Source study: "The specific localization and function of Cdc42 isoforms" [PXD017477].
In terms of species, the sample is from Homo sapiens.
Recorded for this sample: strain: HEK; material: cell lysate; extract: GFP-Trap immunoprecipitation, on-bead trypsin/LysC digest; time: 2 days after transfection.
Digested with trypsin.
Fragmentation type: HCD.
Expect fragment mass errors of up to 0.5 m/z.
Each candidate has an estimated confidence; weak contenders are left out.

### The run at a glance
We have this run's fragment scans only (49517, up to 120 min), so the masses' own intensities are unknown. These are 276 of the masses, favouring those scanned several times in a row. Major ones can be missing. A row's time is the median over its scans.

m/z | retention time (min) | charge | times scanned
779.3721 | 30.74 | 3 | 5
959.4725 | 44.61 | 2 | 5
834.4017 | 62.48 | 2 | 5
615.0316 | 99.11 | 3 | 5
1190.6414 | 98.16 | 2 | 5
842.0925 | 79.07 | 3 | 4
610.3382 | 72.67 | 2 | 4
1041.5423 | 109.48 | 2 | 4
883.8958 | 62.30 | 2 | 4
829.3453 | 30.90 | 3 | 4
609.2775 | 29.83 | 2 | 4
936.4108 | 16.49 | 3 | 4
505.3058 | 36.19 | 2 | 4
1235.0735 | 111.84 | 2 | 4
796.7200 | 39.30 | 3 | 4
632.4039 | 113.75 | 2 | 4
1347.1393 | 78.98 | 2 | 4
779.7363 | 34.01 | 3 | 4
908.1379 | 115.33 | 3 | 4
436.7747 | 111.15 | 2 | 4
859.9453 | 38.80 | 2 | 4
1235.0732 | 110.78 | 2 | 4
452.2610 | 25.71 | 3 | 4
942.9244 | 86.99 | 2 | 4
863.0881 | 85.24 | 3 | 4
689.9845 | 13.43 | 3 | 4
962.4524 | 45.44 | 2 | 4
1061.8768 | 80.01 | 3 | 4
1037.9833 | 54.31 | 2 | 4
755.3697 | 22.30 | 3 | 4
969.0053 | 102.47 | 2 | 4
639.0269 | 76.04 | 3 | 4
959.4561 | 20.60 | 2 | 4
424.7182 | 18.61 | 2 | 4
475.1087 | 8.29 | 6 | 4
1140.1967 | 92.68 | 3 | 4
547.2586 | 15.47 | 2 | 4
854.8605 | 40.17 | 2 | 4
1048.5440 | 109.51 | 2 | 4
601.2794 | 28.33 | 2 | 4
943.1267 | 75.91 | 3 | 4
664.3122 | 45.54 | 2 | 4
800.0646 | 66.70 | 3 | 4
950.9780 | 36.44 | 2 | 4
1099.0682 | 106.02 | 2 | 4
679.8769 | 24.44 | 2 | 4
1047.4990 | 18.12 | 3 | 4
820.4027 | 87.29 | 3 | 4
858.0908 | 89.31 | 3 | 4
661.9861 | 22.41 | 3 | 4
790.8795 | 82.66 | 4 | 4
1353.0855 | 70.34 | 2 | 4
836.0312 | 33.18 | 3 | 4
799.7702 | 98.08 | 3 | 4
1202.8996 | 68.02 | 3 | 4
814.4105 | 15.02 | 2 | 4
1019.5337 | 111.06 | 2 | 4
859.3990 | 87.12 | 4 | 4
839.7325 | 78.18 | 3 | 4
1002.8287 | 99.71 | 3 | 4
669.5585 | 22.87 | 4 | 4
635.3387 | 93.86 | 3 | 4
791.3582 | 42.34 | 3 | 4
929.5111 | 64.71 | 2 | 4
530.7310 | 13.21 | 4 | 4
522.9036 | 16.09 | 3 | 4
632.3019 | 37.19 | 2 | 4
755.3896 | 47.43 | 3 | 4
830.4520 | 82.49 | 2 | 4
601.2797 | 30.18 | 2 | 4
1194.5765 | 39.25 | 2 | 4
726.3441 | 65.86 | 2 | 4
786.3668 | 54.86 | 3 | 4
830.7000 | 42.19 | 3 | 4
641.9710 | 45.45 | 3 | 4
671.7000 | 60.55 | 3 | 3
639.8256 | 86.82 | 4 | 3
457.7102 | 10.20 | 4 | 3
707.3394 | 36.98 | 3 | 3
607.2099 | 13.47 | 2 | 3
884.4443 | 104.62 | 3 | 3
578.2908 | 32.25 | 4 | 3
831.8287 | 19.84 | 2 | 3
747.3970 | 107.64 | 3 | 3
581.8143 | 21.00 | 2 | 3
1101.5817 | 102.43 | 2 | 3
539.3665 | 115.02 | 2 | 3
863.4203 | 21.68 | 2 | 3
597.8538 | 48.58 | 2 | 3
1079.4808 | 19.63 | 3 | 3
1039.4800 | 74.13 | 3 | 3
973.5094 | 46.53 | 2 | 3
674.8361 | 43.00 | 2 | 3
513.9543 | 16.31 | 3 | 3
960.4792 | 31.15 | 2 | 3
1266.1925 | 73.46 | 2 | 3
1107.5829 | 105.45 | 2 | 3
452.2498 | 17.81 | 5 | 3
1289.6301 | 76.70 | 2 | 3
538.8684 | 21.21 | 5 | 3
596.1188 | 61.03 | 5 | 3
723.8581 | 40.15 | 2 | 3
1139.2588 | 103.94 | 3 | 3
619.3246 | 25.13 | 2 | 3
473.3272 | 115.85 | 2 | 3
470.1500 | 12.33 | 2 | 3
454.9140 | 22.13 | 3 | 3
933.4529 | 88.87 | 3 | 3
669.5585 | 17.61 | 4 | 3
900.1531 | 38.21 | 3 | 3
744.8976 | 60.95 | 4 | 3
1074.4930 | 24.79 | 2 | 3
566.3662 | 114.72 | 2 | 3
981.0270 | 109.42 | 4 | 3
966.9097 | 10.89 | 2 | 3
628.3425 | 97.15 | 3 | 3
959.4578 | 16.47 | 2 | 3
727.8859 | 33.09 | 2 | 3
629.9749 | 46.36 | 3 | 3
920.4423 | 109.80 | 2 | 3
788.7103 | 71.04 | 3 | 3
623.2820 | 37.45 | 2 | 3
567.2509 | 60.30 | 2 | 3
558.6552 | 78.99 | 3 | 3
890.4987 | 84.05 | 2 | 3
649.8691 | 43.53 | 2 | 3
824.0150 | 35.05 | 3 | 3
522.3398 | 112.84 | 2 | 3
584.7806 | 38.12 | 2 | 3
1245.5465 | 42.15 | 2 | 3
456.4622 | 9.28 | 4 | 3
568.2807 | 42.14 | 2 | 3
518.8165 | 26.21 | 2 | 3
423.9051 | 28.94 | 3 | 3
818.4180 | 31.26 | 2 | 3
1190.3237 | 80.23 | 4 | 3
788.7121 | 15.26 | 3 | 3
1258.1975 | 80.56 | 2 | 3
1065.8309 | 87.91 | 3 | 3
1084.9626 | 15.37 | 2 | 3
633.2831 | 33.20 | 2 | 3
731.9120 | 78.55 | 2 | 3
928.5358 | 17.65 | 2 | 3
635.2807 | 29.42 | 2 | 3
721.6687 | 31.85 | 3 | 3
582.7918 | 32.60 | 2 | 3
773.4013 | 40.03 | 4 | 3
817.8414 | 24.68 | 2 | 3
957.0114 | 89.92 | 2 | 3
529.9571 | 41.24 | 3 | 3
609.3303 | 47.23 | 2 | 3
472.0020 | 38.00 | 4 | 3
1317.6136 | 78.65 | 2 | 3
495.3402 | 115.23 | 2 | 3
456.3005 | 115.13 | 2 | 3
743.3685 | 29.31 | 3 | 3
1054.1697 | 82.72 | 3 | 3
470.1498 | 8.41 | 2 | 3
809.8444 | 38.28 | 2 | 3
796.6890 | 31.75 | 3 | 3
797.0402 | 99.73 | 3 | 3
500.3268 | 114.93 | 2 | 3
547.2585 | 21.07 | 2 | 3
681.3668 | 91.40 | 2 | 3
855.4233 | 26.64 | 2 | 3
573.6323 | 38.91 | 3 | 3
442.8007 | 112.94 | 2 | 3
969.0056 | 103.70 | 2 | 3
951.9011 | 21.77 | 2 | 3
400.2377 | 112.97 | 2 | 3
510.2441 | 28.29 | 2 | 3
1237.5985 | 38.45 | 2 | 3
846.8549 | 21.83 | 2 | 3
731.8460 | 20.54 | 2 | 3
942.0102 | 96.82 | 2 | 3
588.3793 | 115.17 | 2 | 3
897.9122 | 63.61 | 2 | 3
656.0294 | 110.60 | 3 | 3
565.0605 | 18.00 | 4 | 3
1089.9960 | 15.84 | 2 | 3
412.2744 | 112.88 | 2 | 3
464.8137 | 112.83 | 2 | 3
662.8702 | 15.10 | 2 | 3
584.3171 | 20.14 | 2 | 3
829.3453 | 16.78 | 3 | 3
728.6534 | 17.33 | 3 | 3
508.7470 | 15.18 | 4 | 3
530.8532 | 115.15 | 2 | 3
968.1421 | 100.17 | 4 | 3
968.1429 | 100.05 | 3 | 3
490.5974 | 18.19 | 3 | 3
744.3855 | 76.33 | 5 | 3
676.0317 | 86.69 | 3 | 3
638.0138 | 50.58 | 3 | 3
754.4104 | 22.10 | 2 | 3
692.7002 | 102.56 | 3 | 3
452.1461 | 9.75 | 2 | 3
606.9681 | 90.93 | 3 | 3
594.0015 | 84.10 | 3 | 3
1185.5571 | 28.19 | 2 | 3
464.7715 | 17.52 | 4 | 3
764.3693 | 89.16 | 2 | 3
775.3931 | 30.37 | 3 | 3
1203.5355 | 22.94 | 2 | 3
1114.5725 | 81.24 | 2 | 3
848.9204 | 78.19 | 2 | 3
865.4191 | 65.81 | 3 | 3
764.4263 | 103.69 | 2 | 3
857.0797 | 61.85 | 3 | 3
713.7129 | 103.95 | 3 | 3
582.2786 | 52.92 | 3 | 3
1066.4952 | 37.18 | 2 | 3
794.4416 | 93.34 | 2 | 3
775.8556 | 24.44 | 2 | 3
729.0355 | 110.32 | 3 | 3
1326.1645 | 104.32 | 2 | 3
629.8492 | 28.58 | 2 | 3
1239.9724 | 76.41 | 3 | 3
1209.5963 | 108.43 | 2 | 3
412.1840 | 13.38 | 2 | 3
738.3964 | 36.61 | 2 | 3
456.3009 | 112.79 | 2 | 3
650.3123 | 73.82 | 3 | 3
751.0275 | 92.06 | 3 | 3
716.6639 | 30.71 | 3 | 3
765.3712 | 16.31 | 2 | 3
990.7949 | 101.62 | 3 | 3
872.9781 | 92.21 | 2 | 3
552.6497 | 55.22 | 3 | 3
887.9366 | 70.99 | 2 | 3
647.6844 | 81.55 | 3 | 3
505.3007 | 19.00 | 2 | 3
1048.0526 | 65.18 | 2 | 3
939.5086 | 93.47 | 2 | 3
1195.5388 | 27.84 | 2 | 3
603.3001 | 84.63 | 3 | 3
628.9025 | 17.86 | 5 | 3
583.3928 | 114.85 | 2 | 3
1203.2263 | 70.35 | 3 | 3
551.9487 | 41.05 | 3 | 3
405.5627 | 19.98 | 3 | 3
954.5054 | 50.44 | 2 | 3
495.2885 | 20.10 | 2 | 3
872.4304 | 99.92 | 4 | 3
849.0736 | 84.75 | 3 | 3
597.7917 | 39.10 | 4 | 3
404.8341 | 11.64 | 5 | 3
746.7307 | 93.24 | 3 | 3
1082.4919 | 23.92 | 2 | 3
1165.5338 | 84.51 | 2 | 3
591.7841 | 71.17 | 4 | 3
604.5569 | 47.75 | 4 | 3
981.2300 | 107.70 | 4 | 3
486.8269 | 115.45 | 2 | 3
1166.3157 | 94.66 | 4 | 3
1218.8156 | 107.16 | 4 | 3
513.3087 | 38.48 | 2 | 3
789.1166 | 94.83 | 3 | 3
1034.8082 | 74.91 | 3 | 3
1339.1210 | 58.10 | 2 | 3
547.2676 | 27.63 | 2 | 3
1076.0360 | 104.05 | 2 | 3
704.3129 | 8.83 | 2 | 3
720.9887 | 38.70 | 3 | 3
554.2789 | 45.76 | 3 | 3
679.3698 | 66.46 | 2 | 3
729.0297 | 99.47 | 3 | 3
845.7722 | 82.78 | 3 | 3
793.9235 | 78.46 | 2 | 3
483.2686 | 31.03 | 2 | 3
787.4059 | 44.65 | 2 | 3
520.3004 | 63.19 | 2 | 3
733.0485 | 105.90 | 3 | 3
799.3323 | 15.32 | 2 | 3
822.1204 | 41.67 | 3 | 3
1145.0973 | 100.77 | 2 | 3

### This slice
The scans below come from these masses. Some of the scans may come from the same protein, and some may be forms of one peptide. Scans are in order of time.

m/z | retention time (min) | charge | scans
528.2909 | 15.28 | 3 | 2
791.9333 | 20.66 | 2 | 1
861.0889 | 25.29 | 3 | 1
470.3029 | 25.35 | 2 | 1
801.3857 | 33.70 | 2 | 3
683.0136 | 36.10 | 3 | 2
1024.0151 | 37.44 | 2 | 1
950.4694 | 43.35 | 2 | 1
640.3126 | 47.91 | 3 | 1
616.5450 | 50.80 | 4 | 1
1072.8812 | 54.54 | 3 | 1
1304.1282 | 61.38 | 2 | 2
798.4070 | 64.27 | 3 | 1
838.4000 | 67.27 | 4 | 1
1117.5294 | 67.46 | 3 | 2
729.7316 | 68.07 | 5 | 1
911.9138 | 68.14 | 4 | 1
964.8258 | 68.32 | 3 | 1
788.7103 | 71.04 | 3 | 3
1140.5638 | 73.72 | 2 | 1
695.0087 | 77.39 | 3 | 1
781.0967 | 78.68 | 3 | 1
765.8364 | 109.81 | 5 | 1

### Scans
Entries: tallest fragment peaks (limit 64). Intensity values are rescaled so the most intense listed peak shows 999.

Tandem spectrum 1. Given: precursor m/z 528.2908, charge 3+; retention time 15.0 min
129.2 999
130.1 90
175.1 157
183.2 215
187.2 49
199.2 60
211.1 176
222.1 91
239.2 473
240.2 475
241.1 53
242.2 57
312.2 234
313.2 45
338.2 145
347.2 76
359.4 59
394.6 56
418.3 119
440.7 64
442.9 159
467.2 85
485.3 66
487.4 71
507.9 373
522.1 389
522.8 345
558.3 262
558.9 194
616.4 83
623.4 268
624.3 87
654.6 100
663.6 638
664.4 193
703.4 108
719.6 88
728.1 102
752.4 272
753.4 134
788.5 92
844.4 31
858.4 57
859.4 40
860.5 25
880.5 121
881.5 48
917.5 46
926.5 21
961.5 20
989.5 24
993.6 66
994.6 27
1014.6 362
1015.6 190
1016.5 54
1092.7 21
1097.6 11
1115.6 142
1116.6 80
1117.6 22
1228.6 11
Annotated peaks: b2++ 129.2, y1 175.1, b2-H2O 239.2, b2-NH3 240.2, y5++ 312.2, y2 338.2, y7++ 440.7, y3 467.2, parent-H2O+++ 522.1, b10++ 558.9, y5 623.4, y5 isotope 624.3, y11++ 663.6, b6 703.4, y12++ 728.1, y6 752.4, y6 isotope 753.4, y7 880.5, y7 isotope 881.5, y8 993.6, y8 isotope 994.6, y9 1092.7, b11-NH3 1228.6
First choice: KQSFVLKEGVEYR
Confidence in the match: 0.99
Source protein: Rho GDP-dissociation inhibitor 1 (ARHGDIA, P52565)

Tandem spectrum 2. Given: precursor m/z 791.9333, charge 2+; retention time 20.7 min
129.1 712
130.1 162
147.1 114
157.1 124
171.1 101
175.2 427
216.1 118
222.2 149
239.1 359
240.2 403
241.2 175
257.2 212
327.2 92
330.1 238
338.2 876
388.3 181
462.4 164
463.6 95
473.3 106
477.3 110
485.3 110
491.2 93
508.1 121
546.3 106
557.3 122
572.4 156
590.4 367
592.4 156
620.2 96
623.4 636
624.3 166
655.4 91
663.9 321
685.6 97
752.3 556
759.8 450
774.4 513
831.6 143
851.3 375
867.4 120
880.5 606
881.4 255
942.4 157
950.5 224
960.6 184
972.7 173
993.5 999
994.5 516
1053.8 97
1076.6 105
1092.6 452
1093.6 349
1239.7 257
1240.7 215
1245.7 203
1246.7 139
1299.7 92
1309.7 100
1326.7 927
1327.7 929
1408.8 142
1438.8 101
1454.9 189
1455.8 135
The same neutral mass as scan 1, at another charge, but 6 min later. Shared peaks include that scan's y1, y2, y5, y6, y7, y8, y9 and y11++.
Annotated peaks: y1-H2O 157.1, y1 175.2, b2-H2O 239.1, b2-NH3 240.2, b2 257.2, b3-NH3 327.2, y2 338.2, b4-H2O 473.3, b4 491.2, b5-H2O 572.4, b5 590.4, y5 623.4, y5 isotope 624.3, y11++ 663.9, y6 752.3, b7 831.6, y7 880.5, y7 isotope 881.4, b8 960.6, y8 993.5, y8 isotope 994.5, y9 1092.6, y9 isotope 1093.6, y10 1239.7, y10 isotope 1240.7, b11 1245.7, b11 isotope 1246.7, y11-NH3 1309.7, y11 1326.7, y11 isotope 1327.7, b12 1408.8, y12 1454.9, y12 isotope 1455.8
First choice: KQSFVLKEGVEYR
Confidence in the match: 0.99
Source protein: Rho GDP-dissociation inhibitor 1 (ARHGDIA, P52565)

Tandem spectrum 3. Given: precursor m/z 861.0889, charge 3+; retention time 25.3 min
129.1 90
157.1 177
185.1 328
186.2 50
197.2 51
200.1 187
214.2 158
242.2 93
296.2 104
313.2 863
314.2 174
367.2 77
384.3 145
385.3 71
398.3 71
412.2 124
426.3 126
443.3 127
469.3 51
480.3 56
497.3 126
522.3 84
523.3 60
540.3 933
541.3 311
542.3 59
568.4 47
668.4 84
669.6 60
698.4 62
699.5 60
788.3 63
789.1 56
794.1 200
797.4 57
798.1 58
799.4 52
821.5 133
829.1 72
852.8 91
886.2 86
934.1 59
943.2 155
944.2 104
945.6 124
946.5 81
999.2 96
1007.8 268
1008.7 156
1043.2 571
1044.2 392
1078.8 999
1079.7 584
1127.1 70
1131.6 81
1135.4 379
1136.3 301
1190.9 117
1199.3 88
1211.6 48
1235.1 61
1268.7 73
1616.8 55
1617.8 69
Annotated peaks: y1-H2O 129.1, a2 or b3++ 157.1, b2 185.1, b3-NH3 296.2, b3 313.2, a4 398.3, b4 426.3, y4 443.3, a5 469.3, b5-NH3 480.3, b5 497.3, y5-H2O 522.3, y5 540.3, y5 isotope 541.3, b6 568.4, y6 668.4, y14++ 821.5, y15++ 886.2, y16-H2O++ 934.1, y16++ 943.2, y8 945.6, y8 isotope 946.5, y17++ 1007.8, y18++ 1043.2, y19++ 1078.8, y10 1131.6, y20++ 1135.4, y21++ 1199.3, y22++ 1235.1, y11 1268.7
First choice: LAQIAAENEEDEHSVNYKPPAQK
Confidence in the match: 0.99
Source protein: Rho GDP-dissociation inhibitor 1 (ARHGDIA, P52565)

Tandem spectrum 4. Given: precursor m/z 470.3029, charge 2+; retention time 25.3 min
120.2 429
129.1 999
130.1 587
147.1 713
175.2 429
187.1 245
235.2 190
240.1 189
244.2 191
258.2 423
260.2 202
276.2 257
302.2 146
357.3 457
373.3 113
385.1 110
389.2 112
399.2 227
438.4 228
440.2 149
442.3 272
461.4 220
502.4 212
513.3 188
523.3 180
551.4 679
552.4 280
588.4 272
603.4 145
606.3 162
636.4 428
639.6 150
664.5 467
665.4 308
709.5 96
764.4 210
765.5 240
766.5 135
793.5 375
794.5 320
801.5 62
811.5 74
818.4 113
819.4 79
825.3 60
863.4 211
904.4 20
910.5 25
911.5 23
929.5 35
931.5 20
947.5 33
Annotated peaks: imm. F 120.2, y1-H2O 129.1, y1 147.1, b2-H2O 258.2, y2 260.2, b2 276.2, b3 389.2, parent-H2O++ 461.4, y4 551.4, b4 552.4, y5 664.5, b6 793.5, y6 811.5
First choice: KFIYKIK
Confidence in the match: 0.90
Source protein: Zinc finger protein 425 (ZNF425, Q6IV72)

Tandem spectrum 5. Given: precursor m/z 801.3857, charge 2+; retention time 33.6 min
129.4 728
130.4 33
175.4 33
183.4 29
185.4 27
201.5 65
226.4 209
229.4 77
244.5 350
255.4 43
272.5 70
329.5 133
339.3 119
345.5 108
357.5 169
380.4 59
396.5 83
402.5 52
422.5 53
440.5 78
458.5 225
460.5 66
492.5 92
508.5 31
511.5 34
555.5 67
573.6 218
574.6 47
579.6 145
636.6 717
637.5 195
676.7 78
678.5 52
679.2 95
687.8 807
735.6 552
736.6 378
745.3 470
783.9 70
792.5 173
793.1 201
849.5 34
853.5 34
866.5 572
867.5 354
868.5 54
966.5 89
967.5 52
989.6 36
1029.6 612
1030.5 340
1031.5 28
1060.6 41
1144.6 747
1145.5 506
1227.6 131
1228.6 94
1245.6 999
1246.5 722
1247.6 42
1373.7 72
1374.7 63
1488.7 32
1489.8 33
Annotated peaks: y1 175.4, a2 201.5, b2 229.4, y2-NH3 255.4, y2 272.5, y3 or a3 329.5, b3-H2O 339.3, b3 357.5, b4-H2O 440.5, b4 458.5, y4 492.5, b5-H2O 555.5, b5 573.6, b5 isotope 574.6, y5 579.6, y6 636.6, y6 isotope 637.5, y12++ 687.8, y7 735.6, y13++ 745.3, parent-H2O++ 792.5, y8 866.5, y8 isotope 867.5, b8 966.5, b8 isotope 967.5, y9 1029.6, y9 isotope 1030.5, y10 1144.6, y10 isotope 1145.5, y11 1245.6, y11 isotope 1246.5, y12 1373.7, y12 isotope 1374.7
First choice: IDKTDYMVGSYGPR
Confidence in the match: 0.99
Source protein: Rho GDP-dissociation inhibitor 1 (ARHGDIA, P52565)

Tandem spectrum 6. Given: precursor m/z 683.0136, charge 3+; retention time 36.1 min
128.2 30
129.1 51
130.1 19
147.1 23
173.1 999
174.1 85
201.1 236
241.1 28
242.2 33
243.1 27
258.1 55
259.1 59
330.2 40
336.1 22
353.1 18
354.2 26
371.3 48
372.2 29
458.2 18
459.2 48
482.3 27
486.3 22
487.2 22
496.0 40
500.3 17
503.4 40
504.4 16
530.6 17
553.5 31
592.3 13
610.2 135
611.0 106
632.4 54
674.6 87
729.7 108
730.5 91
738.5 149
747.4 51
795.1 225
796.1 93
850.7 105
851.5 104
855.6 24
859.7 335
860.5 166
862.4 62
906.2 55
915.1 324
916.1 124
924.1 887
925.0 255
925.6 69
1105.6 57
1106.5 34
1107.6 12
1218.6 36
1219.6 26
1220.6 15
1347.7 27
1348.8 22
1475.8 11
Annotated peaks: y1-H2O 129.1, y1 147.1, a2 173.1, b2 201.1, b3 330.2, b4 459.2, y4-NH3 486.3, y8++ 496.0, y4 503.4, y4 isotope 504.4, y9++ 553.5, y10++ 610.2, y5 632.4, y11++ 674.6, y12-H2O++ or y12-NH3++ 729.7, y12++ 738.5, y6 747.4, y13++ 795.1, y14-H2O++ 850.7, y14++ 859.7, y7 862.4, y15-H2O++ 915.1, y15++ 924.1, y9 1105.6, y9 isotope 1106.5, y10 1218.6, y10 isotope 1219.6, y11 1347.7, y11 isotope 1348.8, y12 1475.8
First choice: SIQ(+0.98)EIQELDKDDESLRK
Confidence in the match: 0.90
Source protein: Rho GDP-dissociation inhibitor 1 (ARHGDIA, P52565)

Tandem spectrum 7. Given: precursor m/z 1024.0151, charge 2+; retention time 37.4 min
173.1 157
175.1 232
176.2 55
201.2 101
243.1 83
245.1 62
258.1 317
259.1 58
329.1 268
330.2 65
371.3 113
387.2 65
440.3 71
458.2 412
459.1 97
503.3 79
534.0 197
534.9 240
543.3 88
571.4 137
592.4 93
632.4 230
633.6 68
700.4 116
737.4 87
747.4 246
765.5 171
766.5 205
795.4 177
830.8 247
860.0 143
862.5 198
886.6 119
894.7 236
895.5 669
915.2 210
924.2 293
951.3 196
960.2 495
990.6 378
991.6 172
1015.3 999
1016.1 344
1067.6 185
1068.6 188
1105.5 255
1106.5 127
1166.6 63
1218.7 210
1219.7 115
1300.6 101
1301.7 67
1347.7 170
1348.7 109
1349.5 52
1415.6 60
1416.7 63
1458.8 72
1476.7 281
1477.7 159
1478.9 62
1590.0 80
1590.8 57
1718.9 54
The same neutral mass as scan 6, in a different charge state. A modification may sit on another residue here, which would move the fragments between the two sites. Recurring here: scan 6's y6, y7, y9, y10, y11, y13++, y14++ and y15++.
Annotated peaks: a2 173.1, b2 201.2, b3 329.1, b4-H2O 440.3, b4 458.2, b4 isotope 459.1, y4 503.3, a5 543.3, b5 571.4, y5 632.4, y5 isotope 633.6, b6 700.4, y6 747.4, y13++ 795.4, y14++ 860.0, y7 862.5, y15++ 924.2, y8 990.6, y8 isotope 991.6, parent-H2O++ 1015.3, y9 1105.5, y9 isotope 1106.5, y10 1218.7, y10 isotope 1219.7, b11 1300.6, b11 isotope 1301.7, y11 1347.7, y11 isotope 1348.7, b12 1415.6, b12 isotope 1416.7, y12-H2O 1458.8, y12 1476.7, y12 isotope 1477.7, y13 1590.0, y13 isotope 1590.8, y14 1718.9
First choice: SIQEIQ(+0.98)ELDKDDESLRK
Confidence in the match: 0.98
Source protein: Rho GDP-dissociation inhibitor 1 (ARHGDIA, P52565)

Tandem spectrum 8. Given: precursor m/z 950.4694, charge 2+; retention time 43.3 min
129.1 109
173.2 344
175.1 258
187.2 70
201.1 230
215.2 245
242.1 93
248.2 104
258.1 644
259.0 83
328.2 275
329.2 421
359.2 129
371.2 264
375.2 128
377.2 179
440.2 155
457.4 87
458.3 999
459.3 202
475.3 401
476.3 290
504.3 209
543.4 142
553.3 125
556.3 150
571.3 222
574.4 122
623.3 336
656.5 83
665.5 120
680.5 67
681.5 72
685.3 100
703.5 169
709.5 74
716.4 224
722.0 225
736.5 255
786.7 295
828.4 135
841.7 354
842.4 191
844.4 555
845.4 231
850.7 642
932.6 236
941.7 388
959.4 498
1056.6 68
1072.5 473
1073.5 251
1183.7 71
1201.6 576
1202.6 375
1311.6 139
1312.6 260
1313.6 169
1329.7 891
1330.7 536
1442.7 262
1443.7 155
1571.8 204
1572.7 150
Annotated peaks: a2 173.2, y1 175.1, b2 201.1, b3 329.2, y3 375.2, b4-H2O 440.2, b4 458.3, b4 isotope 459.3, y4 504.3, a5 543.4, b5-H2O 553.3, b5 571.3, y11-H2O++ 656.5, y11++ 665.5, b6-H2O 681.5, y6 716.4, y12++ 722.0, y13++ 786.7, b7 828.4, y7 844.4, y7 isotope 845.4, y14++ 850.7, parent-H2O++ 941.7, y8 959.4, b9 1056.6, y9 1072.5, y9 isotope 1073.5, y10-H2O 1183.7, y10 1201.6, y10 isotope 1202.6, y11-H2O 1311.6, y11-NH3 1312.6, y11-NH3 isotope 1313.6, y11 1329.7, y11 isotope 1330.7, y12 1442.7, y12 isotope 1443.7, y13 1571.8, y13 isotope 1572.7
First choice: SIQEIQELDKD(-18.01)DESLR
Confidence in the match: 0.45
Alternative assignments: SIQEIQELDKDD(-18.01)ESLR (confidence 0.45); other (confidence 0.10)
The doubt is over which residue is modified.
Source protein: Rho GDP-dissociation inhibitor 1 (ARHGDIA, P52565)

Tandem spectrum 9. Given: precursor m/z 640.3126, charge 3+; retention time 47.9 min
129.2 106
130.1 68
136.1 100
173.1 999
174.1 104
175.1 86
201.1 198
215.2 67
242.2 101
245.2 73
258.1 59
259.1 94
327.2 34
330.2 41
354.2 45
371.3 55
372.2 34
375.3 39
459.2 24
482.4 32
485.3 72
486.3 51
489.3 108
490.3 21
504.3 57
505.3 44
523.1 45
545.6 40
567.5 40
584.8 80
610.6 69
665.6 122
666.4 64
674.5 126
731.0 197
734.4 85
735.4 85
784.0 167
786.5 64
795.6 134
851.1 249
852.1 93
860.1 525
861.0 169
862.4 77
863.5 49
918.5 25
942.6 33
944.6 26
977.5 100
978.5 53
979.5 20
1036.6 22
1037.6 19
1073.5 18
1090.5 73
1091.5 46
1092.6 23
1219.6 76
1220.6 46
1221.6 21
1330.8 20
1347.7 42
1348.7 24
Against scan 7, this peptide measures about 128.10 Da lighter. Recurring here: that scan's b2. Moved by the same mass: that scan's b4 to 330.2 (b3 here), y4 to 375.3 (y3 here), y5 to 504.3 (y4 here), y7 to 734.4 (y6 here), y8 to 862.4 (y7 here).
Annotated peaks: a2 173.1, b2 201.1, b3 330.2, y3 375.3, b4 459.2, y8++ 489.3, y4 504.3, b10-NH3++ or b10-H2O++ 584.8, y11++ 674.5, y12++ 731.0, y6 734.4, y13-H2O++ 786.5, y13++ 795.6, y14-H2O++ 851.1, y14++ 860.1, y7 862.4, y7 isotope 863.5, b8 942.6, y8 977.5, y8 isotope 978.5, y9 1090.5, y9 isotope 1091.5, y10 1219.6, y10 isotope 1220.6, y11 1347.7, y11 isotope 1348.7
First choice: SIQ(+0.98)EIQELDKDDESLR
Confidence in the match: 0.99
Source protein: Rho GDP-dissociation inhibitor 1 (ARHGDIA, P52565)

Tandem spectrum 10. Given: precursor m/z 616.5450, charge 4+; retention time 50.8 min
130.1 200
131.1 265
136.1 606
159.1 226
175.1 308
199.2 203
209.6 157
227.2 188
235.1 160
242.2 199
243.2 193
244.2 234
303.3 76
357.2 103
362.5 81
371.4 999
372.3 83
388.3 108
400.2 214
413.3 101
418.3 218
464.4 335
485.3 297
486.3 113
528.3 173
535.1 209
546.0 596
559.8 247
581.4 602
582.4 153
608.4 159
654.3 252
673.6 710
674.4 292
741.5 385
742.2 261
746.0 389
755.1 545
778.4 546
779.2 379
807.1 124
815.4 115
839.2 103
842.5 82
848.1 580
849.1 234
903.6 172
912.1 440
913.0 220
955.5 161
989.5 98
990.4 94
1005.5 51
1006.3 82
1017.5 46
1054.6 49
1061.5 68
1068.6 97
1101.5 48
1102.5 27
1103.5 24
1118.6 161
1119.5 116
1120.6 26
Annotated peaks: imm. Y 136.1, imm. W 159.1, y1 175.1, b2 242.2, b3 357.2, y6++ 371.4, y10+++ 388.3, y3-H2O 400.2, y3 418.3, y8++ 464.4, y9++ 546.0, b8++ or y14-H2O+++ 559.8, y10++ 581.4, y16+++ 654.3, y12++ 673.6, y6 741.5, y13++ 755.1, y14++ 848.1, y15++ 912.1, b7 955.5, b8-NH3 1101.5, b8 1118.6, b8 isotope 1119.5
First choice: LQDFHQWYLAAYADHADSRR
Confidence in the match: 0.99
Source protein: Condensin-2 complex subunit H2 (NCAPH2, Q6IBW4)

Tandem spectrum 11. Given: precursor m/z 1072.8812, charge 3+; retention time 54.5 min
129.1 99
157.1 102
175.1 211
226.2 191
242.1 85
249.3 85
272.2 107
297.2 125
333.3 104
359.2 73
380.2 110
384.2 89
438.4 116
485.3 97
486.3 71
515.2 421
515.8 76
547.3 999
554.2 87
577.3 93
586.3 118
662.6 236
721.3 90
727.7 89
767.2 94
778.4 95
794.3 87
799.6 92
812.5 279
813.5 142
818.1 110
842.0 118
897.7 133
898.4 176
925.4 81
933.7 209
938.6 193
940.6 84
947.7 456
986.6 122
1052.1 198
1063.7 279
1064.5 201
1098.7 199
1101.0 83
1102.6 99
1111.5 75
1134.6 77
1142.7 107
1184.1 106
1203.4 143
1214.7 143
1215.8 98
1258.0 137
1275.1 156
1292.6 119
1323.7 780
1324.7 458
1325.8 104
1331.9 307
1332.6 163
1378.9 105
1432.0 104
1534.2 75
Annotated peaks: y1-H2O or a2 157.1, y1 175.1, y5++ 272.2, y3 359.2, b5-H2O 438.4, y14++ 662.6, y8 812.5, y8 isotope 813.5, b18++ 898.4, b19-H2O++ 938.6, y10 940.6, b19++ 947.7, y12 1098.7, b25++ 1203.4, y14 1323.7, y14 isotope 1324.7, y27++ 1331.9, y29++ 1432.0
First choice: ALLGTVNGGPQHWHDGPGVPQASGAPATPSALR
Confidence in the match: 0.90
Source protein: Zinc transporter ZIP1 (SLC39A1, Q9NY26)

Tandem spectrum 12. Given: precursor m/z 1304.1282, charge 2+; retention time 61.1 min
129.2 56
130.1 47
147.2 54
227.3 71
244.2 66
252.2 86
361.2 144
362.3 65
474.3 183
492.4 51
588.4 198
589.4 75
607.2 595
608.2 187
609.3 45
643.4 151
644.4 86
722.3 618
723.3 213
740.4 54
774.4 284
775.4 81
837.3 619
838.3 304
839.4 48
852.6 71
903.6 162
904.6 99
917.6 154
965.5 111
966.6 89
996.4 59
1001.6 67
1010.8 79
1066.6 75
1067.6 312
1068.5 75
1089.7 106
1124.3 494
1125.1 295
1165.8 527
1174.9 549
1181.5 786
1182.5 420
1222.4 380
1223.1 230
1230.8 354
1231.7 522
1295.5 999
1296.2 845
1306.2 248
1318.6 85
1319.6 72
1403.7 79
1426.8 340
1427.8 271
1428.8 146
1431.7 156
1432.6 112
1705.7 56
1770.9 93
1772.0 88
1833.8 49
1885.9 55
Annotated peaks: y1-H2O 129.2, y1 147.2, b2-NH3 227.3, b2 244.2, y3 361.2, y4 474.3, b4 492.4, y5 588.4, b5 607.2, b5 isotope 608.2, b6 722.3, b6 isotope 723.3, y6 774.4, y6 isotope 775.4, b7 837.3, b7 isotope 838.3, y7 903.6, y7 isotope 904.6, b15++ 917.6, b8 965.5, b9 1066.6, b17++ 1067.6, y8 1089.7, b18++ 1124.3, b10 1181.5, b10 isotope 1182.5, parent-H2O++ 1295.5, b11 1318.6, b11 isotope 1319.6, a12 1403.7, y11 1426.8, y11 isotope 1427.8, b12 1431.7, b12 isotope 1432.6, y14 1770.9, y14 isotope 1772.0, b15 1833.8, y15 1885.9
First choice: SRFTDDDKTDHLSWEWNLTIK
Confidence in the match: 0.99
Source protein: Rho GDP-dissociation inhibitor 1 (ARHGDIA, P52565)

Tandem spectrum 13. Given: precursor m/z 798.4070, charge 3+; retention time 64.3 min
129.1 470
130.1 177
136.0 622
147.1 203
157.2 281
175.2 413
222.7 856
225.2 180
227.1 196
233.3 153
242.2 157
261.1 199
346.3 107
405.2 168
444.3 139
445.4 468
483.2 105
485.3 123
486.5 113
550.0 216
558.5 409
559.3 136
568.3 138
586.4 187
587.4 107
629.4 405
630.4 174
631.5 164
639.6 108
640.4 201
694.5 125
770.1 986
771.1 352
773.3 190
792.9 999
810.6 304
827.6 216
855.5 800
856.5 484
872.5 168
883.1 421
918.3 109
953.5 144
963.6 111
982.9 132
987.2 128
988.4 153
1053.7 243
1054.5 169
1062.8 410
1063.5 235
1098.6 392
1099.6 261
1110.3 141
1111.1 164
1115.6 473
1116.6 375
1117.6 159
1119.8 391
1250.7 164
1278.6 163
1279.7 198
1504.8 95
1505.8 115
Annotated peaks: a1 129.1, imm. Y 136.0, y1-H2O 157.2, y1 175.2, y3++ 222.7, a2 242.2, y3 444.3, y7++ 445.4, y9++ or b9++ 558.5, y4 559.3, b5 629.4, b5 isotope 630.4, y12++ 770.1, b7 855.5, b7 isotope 856.5, y7-NH3 872.5, y14++ 883.1, b15++ 918.3, b17++ or y17-H2O++ 1053.7, y17++ 1062.8, b18++ or y18-H2O++ 1110.3, y9 or b9 1115.6, y10 or b10 1278.6, b12 1504.8
First choice: RLPYVPEPYYPESGWDRLR
Confidence in the match: 0.99
Source protein: Complex I assembly factor TIMMDC1, mitochondrial (TIMMDC1, Q9NPL8)

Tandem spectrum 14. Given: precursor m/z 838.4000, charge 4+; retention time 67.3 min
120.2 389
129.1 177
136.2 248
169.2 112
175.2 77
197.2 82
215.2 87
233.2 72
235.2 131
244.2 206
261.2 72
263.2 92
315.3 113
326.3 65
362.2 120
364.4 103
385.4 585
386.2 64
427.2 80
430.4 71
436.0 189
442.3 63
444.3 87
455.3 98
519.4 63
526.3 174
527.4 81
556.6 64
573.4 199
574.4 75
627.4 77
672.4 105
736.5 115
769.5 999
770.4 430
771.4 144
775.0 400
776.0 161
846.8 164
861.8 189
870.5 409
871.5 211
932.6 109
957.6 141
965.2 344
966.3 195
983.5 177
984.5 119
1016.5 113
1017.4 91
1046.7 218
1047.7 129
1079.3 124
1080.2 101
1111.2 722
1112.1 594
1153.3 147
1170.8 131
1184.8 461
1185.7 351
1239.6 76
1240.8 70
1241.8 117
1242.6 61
Annotated peaks: imm. F 120.2, y1-H2O 129.1, imm. Y 136.2, y2 244.2, y3 315.3, y7++ 385.4, y8++ 436.0, b7++ 442.3, y4 444.3, y5 or b5 573.4, y6 672.4, b6 or y19-H2O+++ 736.5, y7 769.5, y7 isotope 770.4, b22+++ 861.8, y8 870.5, y8 isotope 871.5, b17++ 965.2, y9 983.5, y9 isotope 984.5, b18++ 1046.7, b19++ 1111.2, b20++ 1184.8
First choice: IDKTDYM(+15.99)VGSYGPRAEEYEFLTPVEEAPK
Confidence in the match: 0.99
Source protein: Rho GDP-dissociation inhibitor 1 (ARHGDIA, P52565)

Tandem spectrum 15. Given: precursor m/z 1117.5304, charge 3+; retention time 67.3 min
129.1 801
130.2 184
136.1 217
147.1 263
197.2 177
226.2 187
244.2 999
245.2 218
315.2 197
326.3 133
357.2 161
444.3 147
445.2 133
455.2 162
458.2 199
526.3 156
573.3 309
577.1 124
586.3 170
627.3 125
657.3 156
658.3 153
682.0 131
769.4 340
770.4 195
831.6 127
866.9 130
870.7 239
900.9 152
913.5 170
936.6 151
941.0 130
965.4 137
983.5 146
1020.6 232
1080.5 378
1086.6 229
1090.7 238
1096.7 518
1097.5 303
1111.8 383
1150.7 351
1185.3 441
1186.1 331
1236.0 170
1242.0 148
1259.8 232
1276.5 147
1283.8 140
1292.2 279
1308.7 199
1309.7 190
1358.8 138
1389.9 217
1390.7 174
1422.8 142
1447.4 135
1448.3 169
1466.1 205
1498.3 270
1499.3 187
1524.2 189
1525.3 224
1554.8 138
Same neutral mass as scan 14, in a different charge state and at about the same time. Shared peaks include scan 14's y2, y3, y4, y7 and y9.
Annotated peaks: y1-H2O 129.1, imm. Y 136.1, y1 147.1, y2-H2O 226.2, y2 244.2, y3 315.2, b3 357.2, y4 444.3, b4 458.2, y5 or b5 573.3, y7 769.4, y7 isotope 770.4, y9 983.5, parent-H2O+++ 1111.8, y21++ 1185.3, y24++ or b24++ 1389.9, y12 1422.8, y25++ 1447.4
First choice: IDKTDYM(+15.99)VGSYGPRAEEYEFLTPVEEAPK
Confidence in the match: 0.99
Source protein: Rho GDP-dissociation inhibitor 1 (ARHGDIA, P52565)

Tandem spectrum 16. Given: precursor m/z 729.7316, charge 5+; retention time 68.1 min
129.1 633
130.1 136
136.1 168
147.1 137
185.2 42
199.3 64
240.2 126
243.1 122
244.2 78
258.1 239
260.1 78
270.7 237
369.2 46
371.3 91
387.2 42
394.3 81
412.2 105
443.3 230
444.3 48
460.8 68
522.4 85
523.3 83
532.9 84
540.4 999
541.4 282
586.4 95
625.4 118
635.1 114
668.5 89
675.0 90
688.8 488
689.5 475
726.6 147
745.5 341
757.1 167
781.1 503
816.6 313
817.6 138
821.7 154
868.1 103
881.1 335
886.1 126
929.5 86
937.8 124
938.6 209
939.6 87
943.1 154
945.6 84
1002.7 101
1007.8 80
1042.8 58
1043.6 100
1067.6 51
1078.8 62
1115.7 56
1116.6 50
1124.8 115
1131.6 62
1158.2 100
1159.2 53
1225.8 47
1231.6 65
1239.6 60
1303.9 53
Against scan 3, the neutral mass is about 1063.38 Da heavier. Shared peaks include that scan's y8, y10, y14++, y15++, y16++, y17++, y18++ and y19++.
Annotated peaks: y1-H2O 129.1, imm. Y 136.1, y1 147.1, y2-NH3 258.1, y5++ 270.7, y4 443.3, y4 isotope 444.3, y5-H2O 522.4, b9++ 532.9, y5 540.4, y5 isotope 541.4, y11++ 635.1, y6 668.5, b12++ 688.8, b13++ 745.5, y13++ or y20+++ 757.1, b14++ 781.1, b15++ 816.6, y14++ 821.7, b16++ 881.1, y15++ 886.1, b17++ 937.8, y16++ 943.1, y8 945.6, b18++ 1002.7, y17++ 1007.8, y18++ 1042.8, y19++ 1078.8, b20-H2O++ 1115.7, b20++ 1124.8, y10 1131.6, y22-H2O++ 1225.8, b11-NH3 1231.6
First choice: AEQEPT(+79.97)AEQLAQIAAENEEDEHSVNYKPPAQK
Confidence in the match: 0.75
Alternative assignments: other (confidence 0.25)
Source protein: Rho GDP-dissociation inhibitor 1 (ARHGDIA, P52565), if the peptide is right

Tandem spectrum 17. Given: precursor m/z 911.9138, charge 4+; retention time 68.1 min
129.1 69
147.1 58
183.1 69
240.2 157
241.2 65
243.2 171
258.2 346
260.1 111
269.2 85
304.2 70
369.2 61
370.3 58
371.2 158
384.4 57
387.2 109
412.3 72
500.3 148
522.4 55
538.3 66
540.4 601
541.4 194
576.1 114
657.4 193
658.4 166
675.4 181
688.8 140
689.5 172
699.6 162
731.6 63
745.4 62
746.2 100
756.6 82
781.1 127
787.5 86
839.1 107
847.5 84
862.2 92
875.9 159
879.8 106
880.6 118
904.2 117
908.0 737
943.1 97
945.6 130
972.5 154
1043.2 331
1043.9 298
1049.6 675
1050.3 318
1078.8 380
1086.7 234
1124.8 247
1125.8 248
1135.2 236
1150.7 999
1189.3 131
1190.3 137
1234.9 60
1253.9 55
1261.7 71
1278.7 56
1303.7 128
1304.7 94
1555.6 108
Compared with scan 3, the neutral mass is about 1063.38 Da heavier. The peaks in common include that scan's y5, y8, y16++, y18++, y19++, y20++ and y22++.
Annotated peaks: y1-H2O 129.1, y1 147.1, b2-H2O 183.1, y2-NH3 258.2, y5-H2O 522.4, b5-NH3 538.3, y5 540.4, y5 isotope 541.4, b12++ 688.8, y12++ 699.6, b13++ 745.4, b14++ 781.1, y16++ 943.1, y8 945.6, y18++ 1043.2, y19++ 1078.8, b20++ 1124.8, y20++ 1135.2, b11-H3PO4 1150.7, b21++ 1189.3, y22++ 1234.9, b12-H3PO4 1278.7
First choice: AEQEPT(+79.97)AEQLAQIAAENEEDEHSVNYKPPAQK
Confidence in the match: 0.60
Alternative assignments: other (confidence 0.40)
Source protein: Rho GDP-dissociation inhibitor 1 (ARHGDIA, P52565), if the peptide is right

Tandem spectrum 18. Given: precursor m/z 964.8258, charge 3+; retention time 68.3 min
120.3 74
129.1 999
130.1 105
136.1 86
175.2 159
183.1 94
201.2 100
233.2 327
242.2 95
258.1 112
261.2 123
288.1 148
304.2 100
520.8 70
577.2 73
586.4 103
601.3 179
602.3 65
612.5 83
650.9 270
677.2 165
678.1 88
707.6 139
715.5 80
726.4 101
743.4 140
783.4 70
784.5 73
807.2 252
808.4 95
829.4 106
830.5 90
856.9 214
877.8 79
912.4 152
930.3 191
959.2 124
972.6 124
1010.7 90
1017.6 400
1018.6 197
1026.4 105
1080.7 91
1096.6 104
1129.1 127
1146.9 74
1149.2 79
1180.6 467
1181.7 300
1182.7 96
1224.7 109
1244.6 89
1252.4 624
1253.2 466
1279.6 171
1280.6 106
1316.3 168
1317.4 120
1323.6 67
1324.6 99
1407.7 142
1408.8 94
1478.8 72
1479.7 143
Annotated peaks: imm. Y 136.1, y1 175.2, a2 233.2, b2 261.2, y2 288.1, y5 601.3, y5 isotope 602.3, y6 715.5, b13++ 743.4, b7-H2O 783.4, b7-NH3 784.5, y7 829.4, b15++ 856.9, y8-H2O 912.4, parent-H2O+++ 959.2, y9 1017.6, b19-H2O++ 1080.7, b20++ 1146.9, y10 1180.6, y10 isotope 1181.7, y22++ 1252.4, y11 1279.6, y11 isotope 1280.6, y12 1407.7, y12 isotope 1408.8, y13 1478.8
First choice: FIKPLSN(+0.98)AYHELAQVYSTNNPSELR
Confidence in the match: 0.45
Alternative assignments: FIKPLSNAYHELAQVYSTNNPSELR at M+1 (confidence 0.40); FIKPLSNAYHELAQ(+0.98)VYSTNNPSELR (confidence 0.05)
Source protein: COP9 signalosome complex subunit 3 (COPS3, Q9UNS2)

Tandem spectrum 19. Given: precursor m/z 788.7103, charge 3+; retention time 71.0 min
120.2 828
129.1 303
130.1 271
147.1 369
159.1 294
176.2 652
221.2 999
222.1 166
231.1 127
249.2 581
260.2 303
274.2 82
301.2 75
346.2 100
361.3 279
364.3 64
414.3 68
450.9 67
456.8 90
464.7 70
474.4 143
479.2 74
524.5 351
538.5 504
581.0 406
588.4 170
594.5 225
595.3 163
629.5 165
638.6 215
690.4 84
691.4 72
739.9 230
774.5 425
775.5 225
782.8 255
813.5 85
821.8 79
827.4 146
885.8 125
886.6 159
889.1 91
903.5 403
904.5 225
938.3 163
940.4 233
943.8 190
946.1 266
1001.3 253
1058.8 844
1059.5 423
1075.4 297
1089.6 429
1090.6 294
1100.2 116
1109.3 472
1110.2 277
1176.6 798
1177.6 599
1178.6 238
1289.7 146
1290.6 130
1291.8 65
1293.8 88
Relative to scan 12, this peptide measures about 243.13 Da lighter. Recurring here: scan 12's y1, y3, y4, y5, y6, y7 and y8. Shifted by that mass: that scan's b4 to 249.2 (b2 here), b5 to 364.3 (b3 here), b6 to 479.2 (b4 here), b10 to 938.3 (b8 here), b11 to 1075.4 (b9 here).
Annotated peaks: imm. F 120.2, y1-H2O 129.1, y1 147.1, imm. W 159.1, a2 221.2, b2-H2O 231.1, b2 249.2, y2 260.2, b3-H2O 346.2, y3 361.3, b3 364.3, y4 474.4, b4 479.2, b9++ 538.5, y5 588.4, b11-H2O++ or y15+++ 629.5, b11++ 638.6, y18+++ 739.9, y6 774.5, y6 isotope 775.5, parent-H2O+++ 782.8, y13++ 821.8, y14++ 885.8, b14++ 889.1, y7 903.5, y7 isotope 904.5, b8 938.3, y15++ 943.8, b15++ 946.1, y16++ 1001.3, y17++ 1058.8, b9 1075.4, y8 1089.6, y8 isotope 1090.6, y18++ 1109.3, y9 1176.6, y9 isotope 1177.6, y10 1289.7, y10 isotope 1290.6
First choice: FTDDDKTDHLSWEWNLTIK
Confidence in the match: 0.99
Source protein: Rho GDP-dissociation inhibitor 1 (ARHGDIA, P52565)

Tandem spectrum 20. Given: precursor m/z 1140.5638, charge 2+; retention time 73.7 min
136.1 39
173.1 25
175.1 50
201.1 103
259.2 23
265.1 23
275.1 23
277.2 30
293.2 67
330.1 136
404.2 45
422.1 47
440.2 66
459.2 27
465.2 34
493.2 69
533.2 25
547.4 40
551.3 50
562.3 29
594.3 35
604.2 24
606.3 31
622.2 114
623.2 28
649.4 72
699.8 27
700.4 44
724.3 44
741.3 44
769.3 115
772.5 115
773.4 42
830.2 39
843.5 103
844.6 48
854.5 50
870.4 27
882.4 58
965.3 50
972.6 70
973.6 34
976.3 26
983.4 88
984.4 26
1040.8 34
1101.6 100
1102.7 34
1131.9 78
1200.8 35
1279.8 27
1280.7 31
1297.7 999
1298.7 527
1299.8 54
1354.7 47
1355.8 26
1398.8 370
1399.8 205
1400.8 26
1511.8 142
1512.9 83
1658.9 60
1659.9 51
Annotated peaks: imm. Y 136.1, a2 173.1, y1 175.1, b2 201.1, b3 330.1, a4 465.2, b4 493.2, y5 547.4, y10++ 551.3, a5 594.3, b5-H2O 604.2, b5 622.2, b5 isotope 623.2, y12++ 649.4, y13++ 699.8, a6 741.3, b6 769.3, y7 772.5, y7 isotope 773.4, y15++ 830.2, y8 843.5, y8 isotope 844.6, a7 854.5, b7 882.4, b8-H2O 965.3, y9 972.6, y9 isotope 973.6, b8 983.4, b8 isotope 984.4, y10 1101.6, y10 isotope 1102.7, y11 1200.8, y12-H2O 1279.8, y12 1297.7, y12 isotope 1298.7, y13 1398.8, y13 isotope 1399.8, y14 1511.8, y14 isotope 1512.9, y15 1658.9, y15 isotope 1659.9
First choice: AEEYEFLTPVEEAPKGMLAR
Confidence in the match: 0.99
Source protein: Rho GDP-dissociation inhibitor 1 (ARHGDIA, P52565)

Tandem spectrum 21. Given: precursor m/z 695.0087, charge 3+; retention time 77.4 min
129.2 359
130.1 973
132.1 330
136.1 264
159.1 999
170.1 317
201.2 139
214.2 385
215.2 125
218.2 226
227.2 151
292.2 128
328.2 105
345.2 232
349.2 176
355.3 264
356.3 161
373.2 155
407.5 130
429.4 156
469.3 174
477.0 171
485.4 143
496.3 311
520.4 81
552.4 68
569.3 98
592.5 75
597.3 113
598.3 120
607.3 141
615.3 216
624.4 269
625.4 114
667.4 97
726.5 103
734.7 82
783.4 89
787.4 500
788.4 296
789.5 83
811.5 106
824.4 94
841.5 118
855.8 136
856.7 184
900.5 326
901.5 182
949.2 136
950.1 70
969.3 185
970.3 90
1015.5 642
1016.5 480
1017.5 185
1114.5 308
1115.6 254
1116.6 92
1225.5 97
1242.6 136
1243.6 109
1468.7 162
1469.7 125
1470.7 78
Annotated peaks: y1-H2O 129.2, y1-NH3 130.1, imm. Y 136.1, imm. W 159.1, y2-NH3 201.2, y2 218.2, a2 345.2, y3 349.2, b2-H2O 355.3, b2 373.2, b7++ 485.4, y4 496.3, b9++ 592.5, b4-H2O 597.3, b4-NH3 598.3, y5-NH3 607.3, b4 615.3, y5 624.4, y5 isotope 625.4, y12++ 734.7, y6 787.4, y6 isotope 788.4, b6-NH3 824.4, b6 841.5, y14++ 855.8, y7 900.5, y7 isotope 901.5, y15++ 949.2, b7 or b15++ 969.3, y8 1015.5, y8 isotope 1016.5, y9 1114.5, y9 isotope 1115.6, y10 1242.6, y10 isotope 1243.6, y12 1468.7, y12 isotope 1469.7
First choice: WWKNPEQVDLYQFMAK
Confidence in the match: 0.99
Source protein: Methionine--tRNA ligase, cytoplasmic (MARS1, P56192)

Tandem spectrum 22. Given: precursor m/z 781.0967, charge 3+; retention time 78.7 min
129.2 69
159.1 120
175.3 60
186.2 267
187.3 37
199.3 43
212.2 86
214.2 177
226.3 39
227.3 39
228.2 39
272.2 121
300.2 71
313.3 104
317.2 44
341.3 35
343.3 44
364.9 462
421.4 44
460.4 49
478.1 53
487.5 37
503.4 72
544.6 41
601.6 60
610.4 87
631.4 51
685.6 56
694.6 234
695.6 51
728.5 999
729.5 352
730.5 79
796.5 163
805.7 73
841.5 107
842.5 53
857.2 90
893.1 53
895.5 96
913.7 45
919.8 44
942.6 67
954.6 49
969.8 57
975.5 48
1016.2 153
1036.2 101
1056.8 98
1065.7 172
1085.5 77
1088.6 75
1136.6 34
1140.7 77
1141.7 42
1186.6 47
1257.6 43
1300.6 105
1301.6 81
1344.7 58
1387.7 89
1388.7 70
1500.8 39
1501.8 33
Annotated peaks: y1 175.3, y2-H2O 214.2, y3-NH3 272.2, b3 343.3, y7++ 364.9, b7++ 421.4, y7 728.5, b7 841.5, b7 isotope 842.5, b15++ 857.2, b16++ 913.7, y14 1500.8, y14 isotope 1501.8
First choice: TLQQVDRM(+15.99)LAEVGRVLQVGGR
Confidence in the match: 0.90
Source protein: eEF1A lysine and N-terminal methyltransferase (METTL13, Q8N6R0)

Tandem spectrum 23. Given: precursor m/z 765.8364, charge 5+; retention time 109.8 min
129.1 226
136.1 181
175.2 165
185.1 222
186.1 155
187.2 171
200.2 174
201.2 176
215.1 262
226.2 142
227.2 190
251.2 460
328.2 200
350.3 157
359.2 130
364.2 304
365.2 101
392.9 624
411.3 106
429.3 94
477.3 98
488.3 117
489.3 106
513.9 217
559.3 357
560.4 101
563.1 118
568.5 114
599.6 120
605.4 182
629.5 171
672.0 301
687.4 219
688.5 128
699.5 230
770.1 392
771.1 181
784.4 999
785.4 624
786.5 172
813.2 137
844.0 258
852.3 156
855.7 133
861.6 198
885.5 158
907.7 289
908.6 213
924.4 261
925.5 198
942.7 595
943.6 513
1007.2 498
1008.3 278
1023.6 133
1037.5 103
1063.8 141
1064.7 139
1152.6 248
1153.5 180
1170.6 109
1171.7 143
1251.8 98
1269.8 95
Annotated peaks: y1 175.2, b2 251.2, y3 359.2, b3 364.2, b3 isotope 365.2, y7++ 392.9, b4 477.3, y4 488.3, y5 559.3, y5 isotope 560.4, b11++ 605.4, b18+++ 672.0, y6 687.4, y6 isotope 688.5, b14++ 770.1, y7 784.4, y7 isotope 785.4, y8 885.5, b16++ 907.7, y9-H2O 924.4, y9 942.7, b18++ 1007.2, b9-H2O 1023.6, b19++ 1063.8, y11-H2O 1152.6, y11 1170.6, y12 1269.8
First choice: LHLLSVLKHPASLEFQAQITTLLVDLGTPQAEIAR at M+2
Confidence in the match: 0.98
Source protein: Symplekin (SYMPK, Q92797)

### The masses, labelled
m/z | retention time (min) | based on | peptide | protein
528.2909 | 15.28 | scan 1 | KQSFVLKEGVEYR | ARHGDIA
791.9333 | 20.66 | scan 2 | KQSFVLKEGVEYR | ARHGDIA
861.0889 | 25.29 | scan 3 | LAQIAAENEEDEHSVNYKPPAQK | ARHGDIA
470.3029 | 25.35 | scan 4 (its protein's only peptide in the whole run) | KFIYKIK | ZNF425 (rests on one peptide)
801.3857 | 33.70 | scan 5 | IDKTDYMVGSYGPR | ARHGDIA
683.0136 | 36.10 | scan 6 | SIQ(+0.98)EIQELDKDDESLRK | ARHGDIA
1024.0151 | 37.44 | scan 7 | SIQEIQ(+0.98)ELDKDDESLRK | ARHGDIA
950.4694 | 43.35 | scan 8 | SIQEIQELDKD(-18.01)DESLR (site uncertain) | ARHGDIA
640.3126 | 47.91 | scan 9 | SIQ(+0.98)EIQELDKDDESLR | ARHGDIA
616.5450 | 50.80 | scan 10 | LQDFHQWYLAAYADHADSRR | NCAPH2
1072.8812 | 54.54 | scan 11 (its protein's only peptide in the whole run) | ALLGTVNGGPQHWHDGPGVPQASGAPATPSALR | SLC39A1 (rests on one peptide)
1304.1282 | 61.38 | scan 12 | SRFTDDDKTDHLSWEWNLTIK | ARHGDIA
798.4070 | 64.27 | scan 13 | RLPYVPEPYYPESGWDRLR | TIMMDC1
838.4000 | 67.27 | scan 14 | IDKTDYM(+15.99)VGSYGPRAEEYEFLTPVEEAPK | ARHGDIA
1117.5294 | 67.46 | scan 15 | IDKTDYM(+15.99)VGSYGPRAEEYEFLTPVEEAPK | ARHGDIA
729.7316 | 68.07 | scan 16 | AEQEPT(+79.97)AEQLAQIAAENEEDEHSVNYKPPAQK (uncertain) | ARHGDIA, if the peptide is right
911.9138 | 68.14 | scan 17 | AEQEPT(+79.97)AEQLAQIAAENEEDEHSVNYKPPAQK (uncertain) | ARHGDIA, if the peptide is right
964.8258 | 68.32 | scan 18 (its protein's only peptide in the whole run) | FIKPLSN(+0.98)AYHELAQVYSTNNPSELR (modification uncertain) | COPS3 (rests on one peptide)
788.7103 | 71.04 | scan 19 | FTDDDKTDHLSWEWNLTIK | ARHGDIA
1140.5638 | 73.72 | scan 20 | AEEYEFLTPVEEAPKGMLAR | ARHGDIA
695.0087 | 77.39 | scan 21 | WWKNPEQVDLYQFMAK | MARS1
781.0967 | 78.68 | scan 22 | TLQQVDRM(+15.99)LAEVGRVLQVGGR | METTL13
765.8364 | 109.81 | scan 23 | LHLLSVLKHPASLEFQAQITTLLVDLGTPQAEIAR at M+2 | SYMPK

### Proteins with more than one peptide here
- Scans 1, 2, 3, 5, 6, 7, 8, 9, 12, 14, 15, 19 and 20: 9 peptides of Rho GDP-dissociation inhibitor 1 (ARHGDIA, P52565). These scans cover residues 11-50, 99-111, 139-172 and 179-199 of its 204 residues. Scans 16 and 17 may belong here too.